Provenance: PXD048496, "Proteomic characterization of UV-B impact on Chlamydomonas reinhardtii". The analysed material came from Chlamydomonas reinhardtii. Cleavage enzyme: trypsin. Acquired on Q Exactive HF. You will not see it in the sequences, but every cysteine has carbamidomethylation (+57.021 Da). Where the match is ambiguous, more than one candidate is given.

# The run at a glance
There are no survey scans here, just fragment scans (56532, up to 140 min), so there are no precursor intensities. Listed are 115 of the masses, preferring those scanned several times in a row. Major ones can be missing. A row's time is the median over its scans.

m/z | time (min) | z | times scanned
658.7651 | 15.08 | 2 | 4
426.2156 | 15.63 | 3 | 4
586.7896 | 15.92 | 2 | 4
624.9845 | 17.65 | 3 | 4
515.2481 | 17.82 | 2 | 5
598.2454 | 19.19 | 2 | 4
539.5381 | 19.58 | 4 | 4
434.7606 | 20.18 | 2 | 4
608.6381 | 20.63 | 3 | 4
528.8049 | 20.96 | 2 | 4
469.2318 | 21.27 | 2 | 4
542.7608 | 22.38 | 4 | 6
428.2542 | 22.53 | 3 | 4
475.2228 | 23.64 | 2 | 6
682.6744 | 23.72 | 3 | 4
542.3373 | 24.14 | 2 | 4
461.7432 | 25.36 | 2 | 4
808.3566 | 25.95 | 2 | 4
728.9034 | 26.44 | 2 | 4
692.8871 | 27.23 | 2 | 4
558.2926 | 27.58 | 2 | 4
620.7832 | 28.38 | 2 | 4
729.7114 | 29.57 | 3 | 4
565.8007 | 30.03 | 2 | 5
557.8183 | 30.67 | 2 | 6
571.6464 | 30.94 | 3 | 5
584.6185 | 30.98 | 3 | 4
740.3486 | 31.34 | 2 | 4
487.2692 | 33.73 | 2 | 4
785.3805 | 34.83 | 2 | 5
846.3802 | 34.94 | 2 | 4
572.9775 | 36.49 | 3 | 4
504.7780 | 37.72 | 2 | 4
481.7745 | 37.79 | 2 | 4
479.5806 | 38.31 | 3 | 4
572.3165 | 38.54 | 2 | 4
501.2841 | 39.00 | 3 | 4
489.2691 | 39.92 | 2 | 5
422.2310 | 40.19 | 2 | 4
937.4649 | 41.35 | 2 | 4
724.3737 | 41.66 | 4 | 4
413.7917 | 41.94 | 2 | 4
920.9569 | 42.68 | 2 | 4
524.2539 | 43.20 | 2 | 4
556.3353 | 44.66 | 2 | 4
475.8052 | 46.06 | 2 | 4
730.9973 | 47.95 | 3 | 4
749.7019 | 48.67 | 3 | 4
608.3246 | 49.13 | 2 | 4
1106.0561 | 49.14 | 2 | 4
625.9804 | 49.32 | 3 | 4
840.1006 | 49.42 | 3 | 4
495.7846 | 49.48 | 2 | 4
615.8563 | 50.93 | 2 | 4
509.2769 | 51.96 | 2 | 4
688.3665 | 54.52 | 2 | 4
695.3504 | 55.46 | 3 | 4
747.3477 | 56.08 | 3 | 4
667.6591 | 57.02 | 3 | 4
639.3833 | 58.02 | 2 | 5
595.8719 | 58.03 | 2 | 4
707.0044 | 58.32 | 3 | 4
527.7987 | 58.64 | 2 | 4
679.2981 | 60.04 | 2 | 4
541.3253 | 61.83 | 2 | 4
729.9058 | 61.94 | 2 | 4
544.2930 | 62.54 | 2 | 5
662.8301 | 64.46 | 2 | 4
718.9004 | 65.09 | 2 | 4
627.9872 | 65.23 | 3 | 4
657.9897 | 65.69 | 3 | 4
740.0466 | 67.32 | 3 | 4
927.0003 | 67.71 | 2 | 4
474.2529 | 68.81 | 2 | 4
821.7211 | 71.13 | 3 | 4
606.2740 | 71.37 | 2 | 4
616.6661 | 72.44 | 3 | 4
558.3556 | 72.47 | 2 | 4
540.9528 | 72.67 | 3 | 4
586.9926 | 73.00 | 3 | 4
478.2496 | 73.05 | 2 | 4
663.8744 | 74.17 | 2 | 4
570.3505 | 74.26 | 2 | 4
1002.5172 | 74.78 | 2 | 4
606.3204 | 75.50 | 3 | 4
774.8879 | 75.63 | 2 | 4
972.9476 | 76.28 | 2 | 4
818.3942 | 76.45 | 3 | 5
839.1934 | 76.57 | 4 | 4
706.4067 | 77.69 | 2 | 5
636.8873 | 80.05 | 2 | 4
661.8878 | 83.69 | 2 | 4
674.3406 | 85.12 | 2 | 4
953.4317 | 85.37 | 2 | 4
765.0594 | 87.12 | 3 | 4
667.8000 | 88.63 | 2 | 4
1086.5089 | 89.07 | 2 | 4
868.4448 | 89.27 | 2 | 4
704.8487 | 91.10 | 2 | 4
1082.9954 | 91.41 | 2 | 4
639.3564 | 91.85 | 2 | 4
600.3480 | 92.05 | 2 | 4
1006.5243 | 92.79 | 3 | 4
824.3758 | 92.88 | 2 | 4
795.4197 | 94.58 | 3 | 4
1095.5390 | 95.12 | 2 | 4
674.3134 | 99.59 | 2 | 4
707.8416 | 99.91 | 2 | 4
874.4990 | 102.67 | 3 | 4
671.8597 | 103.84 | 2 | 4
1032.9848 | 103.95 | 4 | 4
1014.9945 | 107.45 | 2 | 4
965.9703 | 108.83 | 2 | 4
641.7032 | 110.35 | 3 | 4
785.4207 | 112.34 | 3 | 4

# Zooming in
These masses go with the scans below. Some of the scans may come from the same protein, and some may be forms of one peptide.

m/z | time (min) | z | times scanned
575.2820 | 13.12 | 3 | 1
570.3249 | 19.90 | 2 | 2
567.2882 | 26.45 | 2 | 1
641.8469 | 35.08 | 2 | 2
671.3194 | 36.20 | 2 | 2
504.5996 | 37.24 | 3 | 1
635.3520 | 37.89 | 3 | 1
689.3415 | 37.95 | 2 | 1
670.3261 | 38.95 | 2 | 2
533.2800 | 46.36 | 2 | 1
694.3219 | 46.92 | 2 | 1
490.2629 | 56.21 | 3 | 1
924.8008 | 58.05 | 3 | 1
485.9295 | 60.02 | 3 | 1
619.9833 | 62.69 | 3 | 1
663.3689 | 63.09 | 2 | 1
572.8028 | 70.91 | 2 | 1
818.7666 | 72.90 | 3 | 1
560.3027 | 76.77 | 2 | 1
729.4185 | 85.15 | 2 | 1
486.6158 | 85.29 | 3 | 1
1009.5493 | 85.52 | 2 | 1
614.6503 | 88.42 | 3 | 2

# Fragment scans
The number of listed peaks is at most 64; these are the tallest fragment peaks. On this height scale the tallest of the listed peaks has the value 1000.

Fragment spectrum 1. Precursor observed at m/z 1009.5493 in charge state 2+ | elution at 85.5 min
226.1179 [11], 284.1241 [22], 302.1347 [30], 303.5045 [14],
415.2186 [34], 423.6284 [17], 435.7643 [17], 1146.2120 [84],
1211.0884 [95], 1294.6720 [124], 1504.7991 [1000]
Peak assignments: 1294.6720 = y11+ | 1504.7991 = y13+ | 302.1347 = b3+ | 415.2186 = b4+ | 284.1241 = b3-H2O+ | 226.1179 = int(PQ)
Leading candidate: DSVLVPIPQYPLYSASIR - tentative

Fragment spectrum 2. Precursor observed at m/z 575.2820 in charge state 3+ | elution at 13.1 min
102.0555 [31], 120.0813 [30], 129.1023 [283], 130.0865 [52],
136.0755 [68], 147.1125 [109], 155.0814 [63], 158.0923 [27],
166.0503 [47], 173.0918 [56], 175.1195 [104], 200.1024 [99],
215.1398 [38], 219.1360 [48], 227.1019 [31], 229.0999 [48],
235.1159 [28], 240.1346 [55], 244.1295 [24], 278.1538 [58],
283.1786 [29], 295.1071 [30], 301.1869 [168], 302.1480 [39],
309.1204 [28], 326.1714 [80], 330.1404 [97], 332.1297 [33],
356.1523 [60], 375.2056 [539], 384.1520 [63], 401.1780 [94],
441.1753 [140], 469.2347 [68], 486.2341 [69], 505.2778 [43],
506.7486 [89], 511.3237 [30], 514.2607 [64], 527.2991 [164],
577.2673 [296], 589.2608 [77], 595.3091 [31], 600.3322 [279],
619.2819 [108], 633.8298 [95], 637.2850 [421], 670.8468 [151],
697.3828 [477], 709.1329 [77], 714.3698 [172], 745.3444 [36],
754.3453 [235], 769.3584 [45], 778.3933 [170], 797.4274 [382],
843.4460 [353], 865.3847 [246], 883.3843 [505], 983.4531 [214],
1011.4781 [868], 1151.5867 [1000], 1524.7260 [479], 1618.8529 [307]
Peak assignments: 147.1125 = y1+ | 278.1538 = y2+ | 375.2056 = y3+ | 754.3453 = y6+ | 883.3843 = y7+ | 1011.4781 = y8+ | 633.8298 = y11++ | 1524.7260 = y14+ | 200.1024 = b2+ | 129.1023 = y1-H2O+ | 130.0865 = y1-NH3+ | 486.2341 = y4-H2O+ | 441.1753 = b5-NH3+ | 330.1404 = int(GSNA) | 102.0555 = imm. E | 136.0755 = imm. Y
Leading candidate: AQGSNAAIKESYEPMK - firm

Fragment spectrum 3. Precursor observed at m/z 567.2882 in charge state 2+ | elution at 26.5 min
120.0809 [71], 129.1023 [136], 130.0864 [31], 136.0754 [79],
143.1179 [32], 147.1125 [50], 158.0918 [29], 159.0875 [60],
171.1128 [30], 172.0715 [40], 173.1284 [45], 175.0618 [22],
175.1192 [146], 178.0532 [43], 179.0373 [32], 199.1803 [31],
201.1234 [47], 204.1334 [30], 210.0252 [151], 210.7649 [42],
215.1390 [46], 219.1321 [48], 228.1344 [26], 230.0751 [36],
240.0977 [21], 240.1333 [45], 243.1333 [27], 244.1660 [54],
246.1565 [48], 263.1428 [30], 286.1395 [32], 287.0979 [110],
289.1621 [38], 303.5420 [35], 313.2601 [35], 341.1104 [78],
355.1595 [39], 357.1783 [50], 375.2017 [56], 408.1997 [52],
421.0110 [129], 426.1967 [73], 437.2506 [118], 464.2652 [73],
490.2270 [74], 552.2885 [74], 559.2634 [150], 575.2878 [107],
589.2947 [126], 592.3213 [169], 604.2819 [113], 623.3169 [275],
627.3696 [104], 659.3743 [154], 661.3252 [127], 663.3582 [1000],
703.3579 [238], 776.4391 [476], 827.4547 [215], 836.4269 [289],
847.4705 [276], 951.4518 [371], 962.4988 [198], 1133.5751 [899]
Peak assignments: 175.1192 = y1+ | 246.1565 = y2+ | 464.2652 = y4+ | 592.3213 = y5+ | 663.3582 = y6+ | 776.4391 = y7+ | 847.4705 = y8+ | 962.4988 = y9+ | 172.0715 = b2+ | 287.0979 = b3+ | 158.0918 = y1-NH3+ | 575.2878 = y5-NH3+ | 341.1104 = b4-NH3+ | 1133.5751 = prec+ | 120.0809 = imm. F
Leading candidate: GNDAIAQAFAR - firm

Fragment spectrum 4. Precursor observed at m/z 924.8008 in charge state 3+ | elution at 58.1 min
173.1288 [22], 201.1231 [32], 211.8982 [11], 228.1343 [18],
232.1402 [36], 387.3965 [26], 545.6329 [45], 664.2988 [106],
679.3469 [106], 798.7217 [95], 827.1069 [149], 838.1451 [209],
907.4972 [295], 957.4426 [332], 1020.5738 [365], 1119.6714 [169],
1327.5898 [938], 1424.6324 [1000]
Peak assignments: 232.1402 = y2+ | 679.3469 = y6+ | 957.4426 = y8+ | 1327.5898 = y12+ | 664.2988 = y12++ | 1424.6324 = y13+ | 201.1231 = b2+ | 907.4972 = b9+ | 1020.5738 = b10+ | 173.1288 = a2+ | 228.1343 = int(NL)
Leading candidate: TVVALTHANLVQTPPGTDYDSFVNGR - good

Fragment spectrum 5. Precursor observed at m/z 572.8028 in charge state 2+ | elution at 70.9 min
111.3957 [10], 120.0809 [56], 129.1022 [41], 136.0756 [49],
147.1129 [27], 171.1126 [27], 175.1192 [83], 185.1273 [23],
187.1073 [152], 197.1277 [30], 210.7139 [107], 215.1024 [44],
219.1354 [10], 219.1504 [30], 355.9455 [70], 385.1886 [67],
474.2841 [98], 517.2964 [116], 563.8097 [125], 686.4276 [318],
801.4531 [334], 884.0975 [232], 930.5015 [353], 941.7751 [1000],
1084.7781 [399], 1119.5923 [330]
Peak assignments: 175.1192 = y1+ | 474.2841 = y3+ | 686.4276 = y5+ | 801.4531 = y6+ | 930.5015 = y7+ | 215.1024 = b2+ | 187.1073 = a2+
Leading candidate: DVEDLVLWR - firm

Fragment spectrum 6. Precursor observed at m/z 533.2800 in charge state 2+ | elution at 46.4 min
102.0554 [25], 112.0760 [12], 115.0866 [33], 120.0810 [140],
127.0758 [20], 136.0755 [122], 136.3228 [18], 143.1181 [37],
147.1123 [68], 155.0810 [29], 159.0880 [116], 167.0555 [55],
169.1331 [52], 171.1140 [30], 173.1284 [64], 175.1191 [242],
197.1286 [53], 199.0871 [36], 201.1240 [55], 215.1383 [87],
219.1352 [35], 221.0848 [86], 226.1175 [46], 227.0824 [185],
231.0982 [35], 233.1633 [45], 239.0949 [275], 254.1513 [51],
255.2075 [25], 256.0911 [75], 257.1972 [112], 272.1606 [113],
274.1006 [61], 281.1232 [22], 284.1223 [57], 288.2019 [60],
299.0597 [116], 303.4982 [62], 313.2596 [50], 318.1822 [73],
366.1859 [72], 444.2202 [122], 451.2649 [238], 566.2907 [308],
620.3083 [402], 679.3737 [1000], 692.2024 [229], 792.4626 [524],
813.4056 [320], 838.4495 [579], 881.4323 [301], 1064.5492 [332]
Peak assignments: 175.1191 = y1+ | 451.2649 = y3+ | 566.2907 = y4+ | 679.3737 = y5+ | 792.4626 = y6+ | 274.1006 = b3+ | 256.0911 = b3-H2O+ | 254.1513 = int(GTI-H2O) | 272.1606 = int(GTI) | 136.0755 = imm. Y
Leading candidate: DGTILDIYR - fair

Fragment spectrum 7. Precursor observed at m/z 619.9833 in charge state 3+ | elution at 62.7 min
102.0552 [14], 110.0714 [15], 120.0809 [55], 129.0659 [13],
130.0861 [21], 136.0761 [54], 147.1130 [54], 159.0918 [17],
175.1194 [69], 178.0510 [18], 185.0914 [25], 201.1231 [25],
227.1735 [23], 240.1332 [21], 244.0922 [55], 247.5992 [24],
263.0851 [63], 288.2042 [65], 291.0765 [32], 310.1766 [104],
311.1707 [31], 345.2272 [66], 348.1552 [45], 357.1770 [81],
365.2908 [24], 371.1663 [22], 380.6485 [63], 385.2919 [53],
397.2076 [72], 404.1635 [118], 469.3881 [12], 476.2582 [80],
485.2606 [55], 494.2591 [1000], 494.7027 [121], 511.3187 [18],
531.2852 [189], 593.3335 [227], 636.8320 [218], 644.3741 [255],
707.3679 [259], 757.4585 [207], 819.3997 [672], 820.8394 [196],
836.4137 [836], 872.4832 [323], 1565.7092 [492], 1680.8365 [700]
Peak assignments: 175.1194 = y1+ | 288.2042 = y2+ | 531.2852 = y4+ | 644.3741 = y5+ | 757.4585 = y6+ | 872.4832 = y7+ | 240.1332 = b4-NH3++ | 102.0552 = imm. E
Leading candidate: LPERDDM[+15.9949]LDILNELR - good

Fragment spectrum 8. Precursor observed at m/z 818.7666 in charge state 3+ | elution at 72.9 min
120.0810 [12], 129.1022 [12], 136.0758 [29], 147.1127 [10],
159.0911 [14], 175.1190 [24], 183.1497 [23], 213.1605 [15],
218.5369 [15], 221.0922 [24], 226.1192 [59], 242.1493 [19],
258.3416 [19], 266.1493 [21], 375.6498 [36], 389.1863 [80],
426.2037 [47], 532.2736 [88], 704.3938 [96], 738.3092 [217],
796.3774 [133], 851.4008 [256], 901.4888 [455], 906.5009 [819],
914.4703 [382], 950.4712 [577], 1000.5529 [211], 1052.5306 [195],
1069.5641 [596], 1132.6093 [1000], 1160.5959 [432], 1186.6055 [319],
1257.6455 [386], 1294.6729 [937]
Peak assignments: none made
Leading candidate: not identified

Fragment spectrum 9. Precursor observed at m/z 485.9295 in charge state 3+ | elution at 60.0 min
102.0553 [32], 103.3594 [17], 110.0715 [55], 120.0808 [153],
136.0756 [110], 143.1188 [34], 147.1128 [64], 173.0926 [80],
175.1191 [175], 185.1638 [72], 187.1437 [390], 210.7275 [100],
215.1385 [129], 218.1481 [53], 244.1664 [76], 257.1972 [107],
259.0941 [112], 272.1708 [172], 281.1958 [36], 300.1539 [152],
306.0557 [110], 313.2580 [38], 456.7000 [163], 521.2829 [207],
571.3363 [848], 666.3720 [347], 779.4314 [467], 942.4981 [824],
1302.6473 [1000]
Peak assignments: 175.1191 = y1+ | 272.1708 = y2+ | 571.3363 = y4+ | 779.4314 = y6+ | 942.4981 = y7+ | 521.2829 = y8++ | 215.1385 = b2+ | 187.1437 = a2+ | 300.1539 = int(AEV) | 102.0553 = imm. E | 110.0715 = imm. H | 136.0756 = imm. Y
Leading candidate: TLAEVYAHWIPR - firm

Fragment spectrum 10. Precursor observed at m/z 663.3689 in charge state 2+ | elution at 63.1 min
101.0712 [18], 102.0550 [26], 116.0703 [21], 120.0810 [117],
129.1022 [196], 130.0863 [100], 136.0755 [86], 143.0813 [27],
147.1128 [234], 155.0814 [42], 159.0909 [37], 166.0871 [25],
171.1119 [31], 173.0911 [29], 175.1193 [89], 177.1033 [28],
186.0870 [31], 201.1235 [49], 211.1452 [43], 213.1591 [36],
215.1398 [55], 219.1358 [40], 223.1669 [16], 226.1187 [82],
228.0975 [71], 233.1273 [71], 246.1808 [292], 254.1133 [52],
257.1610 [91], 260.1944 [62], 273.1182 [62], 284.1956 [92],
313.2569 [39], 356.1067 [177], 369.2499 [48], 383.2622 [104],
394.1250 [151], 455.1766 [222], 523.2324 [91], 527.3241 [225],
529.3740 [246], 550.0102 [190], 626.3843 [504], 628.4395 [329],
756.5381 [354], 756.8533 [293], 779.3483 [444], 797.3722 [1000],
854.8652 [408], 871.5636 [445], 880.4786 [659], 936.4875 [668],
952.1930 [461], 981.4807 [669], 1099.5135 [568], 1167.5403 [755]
Peak assignments: 147.1128 = y1+ | 246.1808 = y2+ | 529.3740 = y5+ | 628.4395 = y6+ | 756.5381 = y7+ | 871.5636 = y8+ | 356.1067 = b3+ | 455.1766 = b4+ | 797.3722 = b7+ | 981.4807 = b9+ | 129.1022 = y1-H2O+ | 130.0863 = y1-NH3+ | 779.3483 = b7-H2O+ | 284.1956 = int(VLA) | 383.2622 = int(VLAV) | 101.0712 = imm. Q | 102.0550 = imm. E
Leading candidate: [-17.0265]-QDEVDKVLAVVK - firm

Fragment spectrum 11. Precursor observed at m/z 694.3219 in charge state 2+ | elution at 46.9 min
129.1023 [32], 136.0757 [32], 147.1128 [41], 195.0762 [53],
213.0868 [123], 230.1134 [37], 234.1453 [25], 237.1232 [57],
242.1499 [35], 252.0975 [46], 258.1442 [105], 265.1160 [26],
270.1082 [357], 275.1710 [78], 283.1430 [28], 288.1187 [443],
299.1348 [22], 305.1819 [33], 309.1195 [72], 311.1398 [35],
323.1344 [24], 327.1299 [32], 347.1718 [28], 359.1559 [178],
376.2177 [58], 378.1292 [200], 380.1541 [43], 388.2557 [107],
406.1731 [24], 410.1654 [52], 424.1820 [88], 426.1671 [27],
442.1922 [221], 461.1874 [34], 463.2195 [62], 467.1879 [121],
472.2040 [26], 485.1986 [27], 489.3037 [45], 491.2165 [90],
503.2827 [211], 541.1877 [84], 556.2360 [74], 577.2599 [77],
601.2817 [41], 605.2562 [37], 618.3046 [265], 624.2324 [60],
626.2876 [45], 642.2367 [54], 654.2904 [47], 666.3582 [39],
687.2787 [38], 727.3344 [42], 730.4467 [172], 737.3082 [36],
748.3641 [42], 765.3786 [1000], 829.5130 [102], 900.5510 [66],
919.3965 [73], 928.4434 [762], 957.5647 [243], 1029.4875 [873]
Peak assignments: 147.1128 = y1+ | 275.1710 = y2+ | 388.2557 = y3+ | 503.2827 = y4+ | 618.3046 = y5+ | 765.3786 = y6+ | 928.4434 = y7+ | 1029.4875 = y8+ | 288.1187 = b3+ | 359.1559 = b4+ | 129.1023 = y1-H2O+ | 258.1442 = y2-NH3+ | 601.2817 = y5-NH3+ | 213.0868 = b2-H2O+ | 270.1082 = b3-H2O+ | 442.1922 = b5-H2O+ | 605.2562 = b6-H2O+ | 230.1134 = int(TGA) | 237.1232 = int(TY-CO) | 242.1499 = int(LQ) | 265.1160 = int(TY) | 283.1430 = int(YF-CO) | 311.1398 = int(YF) | 378.1292 = int(FDD) | 426.1671 = int(YFD) | 472.2040 = int(DDLQ) | 491.2165 = int(FDDL) | 136.0757 = imm. Y
Leading candidate: [+27.9949]-TTGATYFDDLQK - good

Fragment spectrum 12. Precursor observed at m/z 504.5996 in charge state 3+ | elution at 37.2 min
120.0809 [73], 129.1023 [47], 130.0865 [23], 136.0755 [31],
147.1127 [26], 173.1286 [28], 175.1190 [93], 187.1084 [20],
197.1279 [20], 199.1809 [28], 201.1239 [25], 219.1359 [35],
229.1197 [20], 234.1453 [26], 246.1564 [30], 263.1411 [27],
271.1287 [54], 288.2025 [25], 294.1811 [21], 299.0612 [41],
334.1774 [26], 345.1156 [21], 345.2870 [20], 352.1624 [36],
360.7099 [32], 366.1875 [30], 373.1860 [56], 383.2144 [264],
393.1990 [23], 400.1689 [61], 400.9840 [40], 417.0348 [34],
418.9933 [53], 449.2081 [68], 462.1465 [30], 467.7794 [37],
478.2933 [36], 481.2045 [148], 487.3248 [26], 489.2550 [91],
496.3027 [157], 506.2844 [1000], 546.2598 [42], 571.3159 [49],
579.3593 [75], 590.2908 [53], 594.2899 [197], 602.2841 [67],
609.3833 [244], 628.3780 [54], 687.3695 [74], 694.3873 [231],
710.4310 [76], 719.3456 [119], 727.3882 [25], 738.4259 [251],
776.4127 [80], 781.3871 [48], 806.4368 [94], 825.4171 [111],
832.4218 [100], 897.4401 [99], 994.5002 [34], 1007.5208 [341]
Peak assignments: 147.1127 = y1+ | 234.1453 = y2+ | 571.3159 = y5+ | 352.1624 = b3+ | 481.2045 = b4+ | 594.2899 = b5+ | 590.2908 = b10++ | 129.1023 = y1-H2O+ | 130.0865 = y1-NH3+ | 120.0809 = imm. F
Leading candidate: [+27.9949]-SHVELLSFHTVSK - tentative

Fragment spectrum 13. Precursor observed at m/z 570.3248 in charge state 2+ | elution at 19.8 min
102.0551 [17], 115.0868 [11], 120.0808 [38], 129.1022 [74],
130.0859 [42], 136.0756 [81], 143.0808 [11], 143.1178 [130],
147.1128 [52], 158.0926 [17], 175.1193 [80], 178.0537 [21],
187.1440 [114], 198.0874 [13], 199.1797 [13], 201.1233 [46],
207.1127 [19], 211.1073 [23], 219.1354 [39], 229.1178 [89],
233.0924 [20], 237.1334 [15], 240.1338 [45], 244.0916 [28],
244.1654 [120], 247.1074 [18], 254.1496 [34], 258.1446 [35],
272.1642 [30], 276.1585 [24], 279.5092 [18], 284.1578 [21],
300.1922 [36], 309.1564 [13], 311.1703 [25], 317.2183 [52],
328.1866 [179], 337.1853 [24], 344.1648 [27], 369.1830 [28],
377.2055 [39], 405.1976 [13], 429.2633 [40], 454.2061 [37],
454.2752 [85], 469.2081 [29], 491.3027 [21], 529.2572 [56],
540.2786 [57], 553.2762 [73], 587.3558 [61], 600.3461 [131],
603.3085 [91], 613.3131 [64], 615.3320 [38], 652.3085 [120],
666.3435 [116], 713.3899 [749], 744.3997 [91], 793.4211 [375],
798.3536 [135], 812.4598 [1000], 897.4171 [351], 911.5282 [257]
Peak assignments: 147.1128 = y1+ | 317.2183 = y3+ | 454.2752 = y4+ | 713.3899 = y7+ | 812.4598 = y8+ | 911.5282 = y9+ | 229.1178 = b2+ | 328.1866 = b3+ | 615.3320 = b6+ | 129.1022 = y1-H2O+ | 130.0859 = y1-NH3+ | 211.1073 = b2-H2O+ | 102.0551 = a1+ | 201.1233 = a2+ | 300.1922 = a3+
Leading candidate: [+27.9949]-TVVVSTAHGLK - good

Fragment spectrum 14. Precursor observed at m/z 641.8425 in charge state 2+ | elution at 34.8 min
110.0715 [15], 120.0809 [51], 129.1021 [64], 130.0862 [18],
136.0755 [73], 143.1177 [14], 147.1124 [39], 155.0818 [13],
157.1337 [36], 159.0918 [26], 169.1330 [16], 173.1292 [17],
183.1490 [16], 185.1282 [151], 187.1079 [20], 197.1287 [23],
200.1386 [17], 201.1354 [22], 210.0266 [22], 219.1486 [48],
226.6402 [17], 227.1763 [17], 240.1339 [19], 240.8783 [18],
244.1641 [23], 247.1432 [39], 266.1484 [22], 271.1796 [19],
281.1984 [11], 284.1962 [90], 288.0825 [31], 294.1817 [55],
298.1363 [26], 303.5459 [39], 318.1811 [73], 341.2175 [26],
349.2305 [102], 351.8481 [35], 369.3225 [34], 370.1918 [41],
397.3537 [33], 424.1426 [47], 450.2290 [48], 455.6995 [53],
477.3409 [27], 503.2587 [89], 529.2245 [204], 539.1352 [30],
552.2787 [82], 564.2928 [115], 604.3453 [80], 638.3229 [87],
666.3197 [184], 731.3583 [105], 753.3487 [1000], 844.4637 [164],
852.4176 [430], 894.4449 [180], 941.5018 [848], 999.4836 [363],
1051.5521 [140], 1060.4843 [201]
Peak assignments: 147.1124 = y1+ | 294.1817 = y2+ | 552.2787 = y5+ | 666.3197 = y7+ | 753.3487 = y8+ | 852.4176 = y9+ | 999.4836 = y10+ | 185.1282 = b2+ | 284.1962 = b3+ | 129.1021 = y1-H2O+ | 130.0862 = y1-NH3+ | 157.1337 = a2+ | 187.1079 = int(VS) | 219.1486 = int(VF-CO) | 247.1432 = int(VF) | 318.1811 = int(AVF) | 120.0809 = imm. F
Leading candidate: LAVFVSGGGSNFK - firm

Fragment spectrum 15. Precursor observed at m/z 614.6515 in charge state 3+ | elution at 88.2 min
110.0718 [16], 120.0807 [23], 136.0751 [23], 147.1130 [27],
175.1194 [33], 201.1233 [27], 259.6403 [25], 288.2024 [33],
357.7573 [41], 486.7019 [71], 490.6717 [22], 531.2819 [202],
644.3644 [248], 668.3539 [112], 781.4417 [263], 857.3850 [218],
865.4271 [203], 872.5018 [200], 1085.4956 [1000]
Against scan 7, the neutral mass is about 16.00 Da lighter. Shared peaks include that scan's y1+, y2+, y4+ and y5+.
Peak assignments: 175.1194 = y1+ | 288.2024 = y2+ | 531.2819 = y4+ | 644.3644 = y5+ | 857.3850 = b7+ | 1085.4956 = b9+
Leading candidate: LPERDDMLDILNELR - good

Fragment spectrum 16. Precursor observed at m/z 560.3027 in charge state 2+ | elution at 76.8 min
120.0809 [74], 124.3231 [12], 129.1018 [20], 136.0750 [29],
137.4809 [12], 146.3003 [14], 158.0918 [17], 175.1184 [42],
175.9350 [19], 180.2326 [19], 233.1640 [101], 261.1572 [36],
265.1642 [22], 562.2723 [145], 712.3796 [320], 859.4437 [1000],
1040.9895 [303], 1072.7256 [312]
Peak assignments: 175.1184 = y1+ | 712.3796 = y6+ | 859.4437 = y7+ | 261.1572 = b2+ | 158.0918 = y1-NH3+ | 233.1640 = a2+ | 120.0809 = imm. F | 136.0750 = imm. Y
Leading candidate: IFFGGYFIR - fair

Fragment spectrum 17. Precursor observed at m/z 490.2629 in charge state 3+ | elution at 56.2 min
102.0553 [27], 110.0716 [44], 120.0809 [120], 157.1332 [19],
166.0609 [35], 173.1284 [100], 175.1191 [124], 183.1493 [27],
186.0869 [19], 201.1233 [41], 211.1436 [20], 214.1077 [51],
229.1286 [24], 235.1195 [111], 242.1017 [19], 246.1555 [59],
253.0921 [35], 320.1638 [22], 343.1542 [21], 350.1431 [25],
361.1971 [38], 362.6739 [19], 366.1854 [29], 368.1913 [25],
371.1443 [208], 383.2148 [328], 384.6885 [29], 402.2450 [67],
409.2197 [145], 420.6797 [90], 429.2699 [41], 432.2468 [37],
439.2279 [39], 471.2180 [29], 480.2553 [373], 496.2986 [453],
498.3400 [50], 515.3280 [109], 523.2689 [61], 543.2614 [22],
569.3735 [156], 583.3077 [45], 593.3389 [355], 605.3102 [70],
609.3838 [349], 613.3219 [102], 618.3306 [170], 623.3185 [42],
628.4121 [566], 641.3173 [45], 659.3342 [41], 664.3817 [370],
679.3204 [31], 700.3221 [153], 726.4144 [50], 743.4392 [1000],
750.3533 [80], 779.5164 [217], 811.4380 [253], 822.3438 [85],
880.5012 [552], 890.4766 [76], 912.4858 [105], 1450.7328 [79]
Peak assignments: none made
Leading candidate: no peptide assigned

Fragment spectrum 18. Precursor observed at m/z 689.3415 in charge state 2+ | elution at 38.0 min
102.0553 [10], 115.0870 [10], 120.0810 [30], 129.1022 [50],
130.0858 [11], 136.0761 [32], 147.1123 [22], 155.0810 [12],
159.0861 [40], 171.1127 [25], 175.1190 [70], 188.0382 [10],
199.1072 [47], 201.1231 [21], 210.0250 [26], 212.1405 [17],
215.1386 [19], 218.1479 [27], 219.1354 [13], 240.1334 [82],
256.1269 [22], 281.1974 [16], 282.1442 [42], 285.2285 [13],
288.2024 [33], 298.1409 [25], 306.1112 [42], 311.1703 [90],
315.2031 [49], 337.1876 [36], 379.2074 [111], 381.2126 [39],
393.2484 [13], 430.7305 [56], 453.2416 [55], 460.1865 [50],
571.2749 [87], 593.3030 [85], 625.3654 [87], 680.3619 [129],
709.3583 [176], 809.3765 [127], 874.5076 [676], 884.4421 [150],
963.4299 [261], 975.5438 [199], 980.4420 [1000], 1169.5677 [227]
Peak assignments: 175.1190 = y1+ | 379.2074 = y3+ | 593.3030 = y5+ | 809.3765 = y7+ | 980.4420 = y9+ | 884.4421 = b9+ | 282.1442 = b3-NH3+ | 381.2126 = b4-NH3+ | 171.1127 = int(VA) | 102.0553 = imm. E | 120.0810 = imm. F
Leading candidate: QVAVGNSEVDGFR - firm

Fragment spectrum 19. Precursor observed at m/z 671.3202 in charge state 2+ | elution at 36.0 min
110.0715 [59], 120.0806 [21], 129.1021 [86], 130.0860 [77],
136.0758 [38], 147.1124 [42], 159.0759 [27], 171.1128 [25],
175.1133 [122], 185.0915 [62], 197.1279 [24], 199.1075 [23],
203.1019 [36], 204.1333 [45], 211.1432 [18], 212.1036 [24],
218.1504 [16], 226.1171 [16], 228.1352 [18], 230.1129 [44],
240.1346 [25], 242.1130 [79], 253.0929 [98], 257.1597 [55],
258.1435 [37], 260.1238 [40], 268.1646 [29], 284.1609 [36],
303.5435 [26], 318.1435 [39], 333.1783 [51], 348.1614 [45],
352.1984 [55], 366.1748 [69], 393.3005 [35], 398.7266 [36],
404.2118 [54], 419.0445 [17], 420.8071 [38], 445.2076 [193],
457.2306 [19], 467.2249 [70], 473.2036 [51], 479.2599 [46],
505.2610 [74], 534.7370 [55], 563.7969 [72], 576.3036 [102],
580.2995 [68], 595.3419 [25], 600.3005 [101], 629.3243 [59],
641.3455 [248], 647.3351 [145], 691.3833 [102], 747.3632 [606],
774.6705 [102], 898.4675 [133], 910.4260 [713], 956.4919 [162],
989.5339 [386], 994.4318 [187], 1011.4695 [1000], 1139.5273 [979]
Peak assignments: 147.1124 = y1+ | 600.3005 = y5+ | 747.3632 = y6+ | 910.4260 = y7+ | 1011.4695 = y8+ | 1139.5273 = y10+ | 203.1019 = b2+ | 260.1238 = b3+ | 129.1021 = y1-H2O+ | 130.0860 = y1-NH3+ | 257.1597 = y2-H2O+ | 258.1435 = y2-NH3+ | 185.0915 = b2-H2O+ | 242.1130 = b3-H2O+ | 159.0759 = int(TG) | 212.1036 = int(TGA-H2O) | 230.1129 = int(TGA) | 473.2036 = int(FD[-18.0106]DL) | 120.0806 = imm. F | 136.0758 = imm. Y
Leading candidate: TTGATYFD[-18.0106]DLQK - tentative / TTGATYFDD[-18.0106]LQK - tentative
The site of the modification is ambiguous.

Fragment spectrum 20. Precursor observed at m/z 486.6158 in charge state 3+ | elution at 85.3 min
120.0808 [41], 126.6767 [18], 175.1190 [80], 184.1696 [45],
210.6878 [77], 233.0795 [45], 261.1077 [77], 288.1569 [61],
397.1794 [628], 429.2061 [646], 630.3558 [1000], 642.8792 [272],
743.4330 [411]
Peak assignments: 175.1190 = y1+ | 630.3558 = y6+ | 743.4330 = y7+ | 288.1569 = b3+
Leading candidate: SSLINSLLGEAVVR - good

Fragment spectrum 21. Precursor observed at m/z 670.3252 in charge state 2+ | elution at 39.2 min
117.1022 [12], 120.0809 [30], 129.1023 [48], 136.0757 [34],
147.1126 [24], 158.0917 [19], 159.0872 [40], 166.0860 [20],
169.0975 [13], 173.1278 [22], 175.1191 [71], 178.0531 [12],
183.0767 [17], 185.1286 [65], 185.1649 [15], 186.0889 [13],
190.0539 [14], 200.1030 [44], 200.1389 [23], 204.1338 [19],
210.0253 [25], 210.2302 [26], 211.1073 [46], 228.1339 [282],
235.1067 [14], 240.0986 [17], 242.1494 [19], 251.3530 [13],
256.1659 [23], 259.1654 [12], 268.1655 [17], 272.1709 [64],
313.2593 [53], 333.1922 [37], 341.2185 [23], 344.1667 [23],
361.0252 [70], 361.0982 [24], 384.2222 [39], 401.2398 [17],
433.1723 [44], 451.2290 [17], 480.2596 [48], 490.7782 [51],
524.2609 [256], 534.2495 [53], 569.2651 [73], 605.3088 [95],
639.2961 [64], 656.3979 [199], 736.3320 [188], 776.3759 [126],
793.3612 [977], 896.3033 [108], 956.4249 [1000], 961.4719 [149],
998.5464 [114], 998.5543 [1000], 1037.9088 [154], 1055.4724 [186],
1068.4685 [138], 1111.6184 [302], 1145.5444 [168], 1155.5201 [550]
Peak assignments: 175.1191 = y1+ | 524.2609 = y3+ | 639.2961 = y4+ | 736.3320 = y5+ | 793.3612 = y6+ | 956.4249 = y7+ | 1155.5201 = y9+ | 185.1286 = b2+ | 256.1659 = b3+ | 384.2222 = b4+ | 158.0917 = y1-NH3+ | 344.1667 = y2-NH3+ | 569.2651 = y9-H2O++ | 200.1030 = int(AQ) | 433.1723 = int(YGPD) | 136.0757 = imm. Y
Leading candidate: ALAQYGPDYWR - firm

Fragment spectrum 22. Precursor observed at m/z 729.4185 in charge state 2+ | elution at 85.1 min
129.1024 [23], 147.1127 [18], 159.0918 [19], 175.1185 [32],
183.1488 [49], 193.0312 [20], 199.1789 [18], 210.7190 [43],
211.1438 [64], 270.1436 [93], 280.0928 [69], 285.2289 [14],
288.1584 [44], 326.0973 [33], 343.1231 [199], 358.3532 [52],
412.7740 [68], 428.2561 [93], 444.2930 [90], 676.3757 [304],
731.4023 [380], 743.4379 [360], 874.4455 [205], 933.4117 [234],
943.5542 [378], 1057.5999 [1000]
Same neutral mass as scan 20, in a different charge state and at about the same time. Recurring here: scan 20's b3+, y1+ and y7+.
Peak assignments: 175.1185 = y1+ | 444.2930 = y4+ | 743.4379 = y7+ | 943.5542 = y9+ | 1057.5999 = y10+ | 288.1584 = b3+ | 270.1436 = b3-H2O+
Leading candidate: SSLINSLLGEAVVR - good

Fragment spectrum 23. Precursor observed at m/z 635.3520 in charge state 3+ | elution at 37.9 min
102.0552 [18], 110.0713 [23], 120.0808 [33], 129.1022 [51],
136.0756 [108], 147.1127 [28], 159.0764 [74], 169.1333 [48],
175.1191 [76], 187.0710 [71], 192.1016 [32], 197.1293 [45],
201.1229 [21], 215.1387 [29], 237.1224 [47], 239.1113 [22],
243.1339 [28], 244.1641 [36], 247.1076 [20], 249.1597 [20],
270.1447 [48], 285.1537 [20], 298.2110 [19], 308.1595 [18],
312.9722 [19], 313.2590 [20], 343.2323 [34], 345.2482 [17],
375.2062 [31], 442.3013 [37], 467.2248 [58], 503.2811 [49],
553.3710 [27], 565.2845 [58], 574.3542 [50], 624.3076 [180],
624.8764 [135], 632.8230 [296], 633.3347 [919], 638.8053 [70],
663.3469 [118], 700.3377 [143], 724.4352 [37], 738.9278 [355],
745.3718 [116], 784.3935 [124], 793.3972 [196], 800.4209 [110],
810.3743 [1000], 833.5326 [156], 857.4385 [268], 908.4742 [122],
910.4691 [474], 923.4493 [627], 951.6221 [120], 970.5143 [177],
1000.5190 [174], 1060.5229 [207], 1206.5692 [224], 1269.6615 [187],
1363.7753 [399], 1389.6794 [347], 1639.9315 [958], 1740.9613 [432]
Peak assignments: 175.1191 = y1+ | 833.5326 = y7+ | 574.3542 = y10++ | 624.8764 = y11++ | 1363.7753 = y12+ | 738.9278 = y13++ | 1639.9315 = y14+ | 1740.9613 = y15+ | 247.1076 = b2-H2O+ | 237.1224 = a2+ | 110.0713 = imm. H | 136.0756 = imm. Y
Leading candidate: YTYLDTTGRPVLVLHR - firm

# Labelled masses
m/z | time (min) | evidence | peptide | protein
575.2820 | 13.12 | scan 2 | AQGSNAAIKESYEPMK | threonine synthase (A8HZZ1)
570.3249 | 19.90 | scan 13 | [+27.9949]-TVVVSTAHGLK | threonine synthase (A8HZZ1)
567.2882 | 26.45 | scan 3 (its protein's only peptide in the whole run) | GNDAIAQAFAR | Uncharacterized protein (A0A2K3E2N9) (rests on one peptide)
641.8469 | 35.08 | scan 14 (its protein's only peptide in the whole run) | LAVFVSGGGSNFK | phosphoribosylglycinamide formyltransferase 1 (A0A2K3D664) (rests on one peptide)
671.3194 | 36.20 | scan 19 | TTGATYFD[-18.0106]DLQK (site uncertain) | PSAG
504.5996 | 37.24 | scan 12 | [+27.9949]-SHVELLSFHTVSK (only a guess) | Alanine aminotransferase (Q42685), if the peptide is right
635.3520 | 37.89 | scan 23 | YTYLDTTGRPVLVLHR | Dolichyl-diphosphooligosaccharide--protein glycosyltransferase subunit 1 (A0A2K3D477)
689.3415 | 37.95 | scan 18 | QVAVGNSEVDGFR | TOC34
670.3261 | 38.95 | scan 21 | ALAQYGPDYWR | threonine synthase (A8HZZ1)
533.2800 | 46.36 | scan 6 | DGTILDIYR (uncertain) | pantothenate kinase (A0A2K3D138), if the peptide is right
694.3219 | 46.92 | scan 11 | [+27.9949]-TTGATYFDDLQK | PSAG
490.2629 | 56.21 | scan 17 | not assigned | -
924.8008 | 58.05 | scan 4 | TVVALTHANLVQTPPGTDYDSFVNGR | TOC34
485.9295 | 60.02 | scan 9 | TLAEVYAHWIPR | UDP-glucose 6-dehydrogenase (A8J914)
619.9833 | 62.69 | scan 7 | LPERDDM[+15.9949]LDILNELR | TOC34
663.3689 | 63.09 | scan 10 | [-17.0265]-QDEVDKVLAVVK | Reticulon-like protein (A0A2K3DRI8)
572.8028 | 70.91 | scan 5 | DVEDLVLWR | Reticulon-like protein (A0A2K3DRI8)
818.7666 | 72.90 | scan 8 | not assigned | -
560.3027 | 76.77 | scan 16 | IFFGGYFIR (uncertain) | pantothenate kinase (A0A2K3D138), if the peptide is right
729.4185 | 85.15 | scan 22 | SSLINSLLGEAVVR | TOC34
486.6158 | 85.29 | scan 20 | SSLINSLLGEAVVR | TOC34
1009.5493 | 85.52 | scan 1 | DSVLVPIPQYPLYSASIR (uncertain) | Alanine aminotransferase (Q42685), if the peptide is right
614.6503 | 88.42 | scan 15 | LPERDDMLDILNELR | TOC34

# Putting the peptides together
- Scans 2, 13 and 21: 3 peptides of threonine synthase (CHLRE_10g451900v5, A8HZZ1). These scans cover residues 88-98, 350-365 and 444-454 of its 498 residues.
- Scans 4, 7, 15, 18, 20 and 22: 4 peptides of Translocase of chloroplast 34 homolog, chloroplastic (TOC34, A8HYJ1). These scans cover residues 72-86, 106-119, 138-150 and 222-247 of its 397 residues.
- Scans 5 and 10: 2 peptides of Reticulon-like protein (CHLRE_06g308950v5, A0A2K3DRI8). These scans cover residues 18-26 and 168-179 of its 209 residues.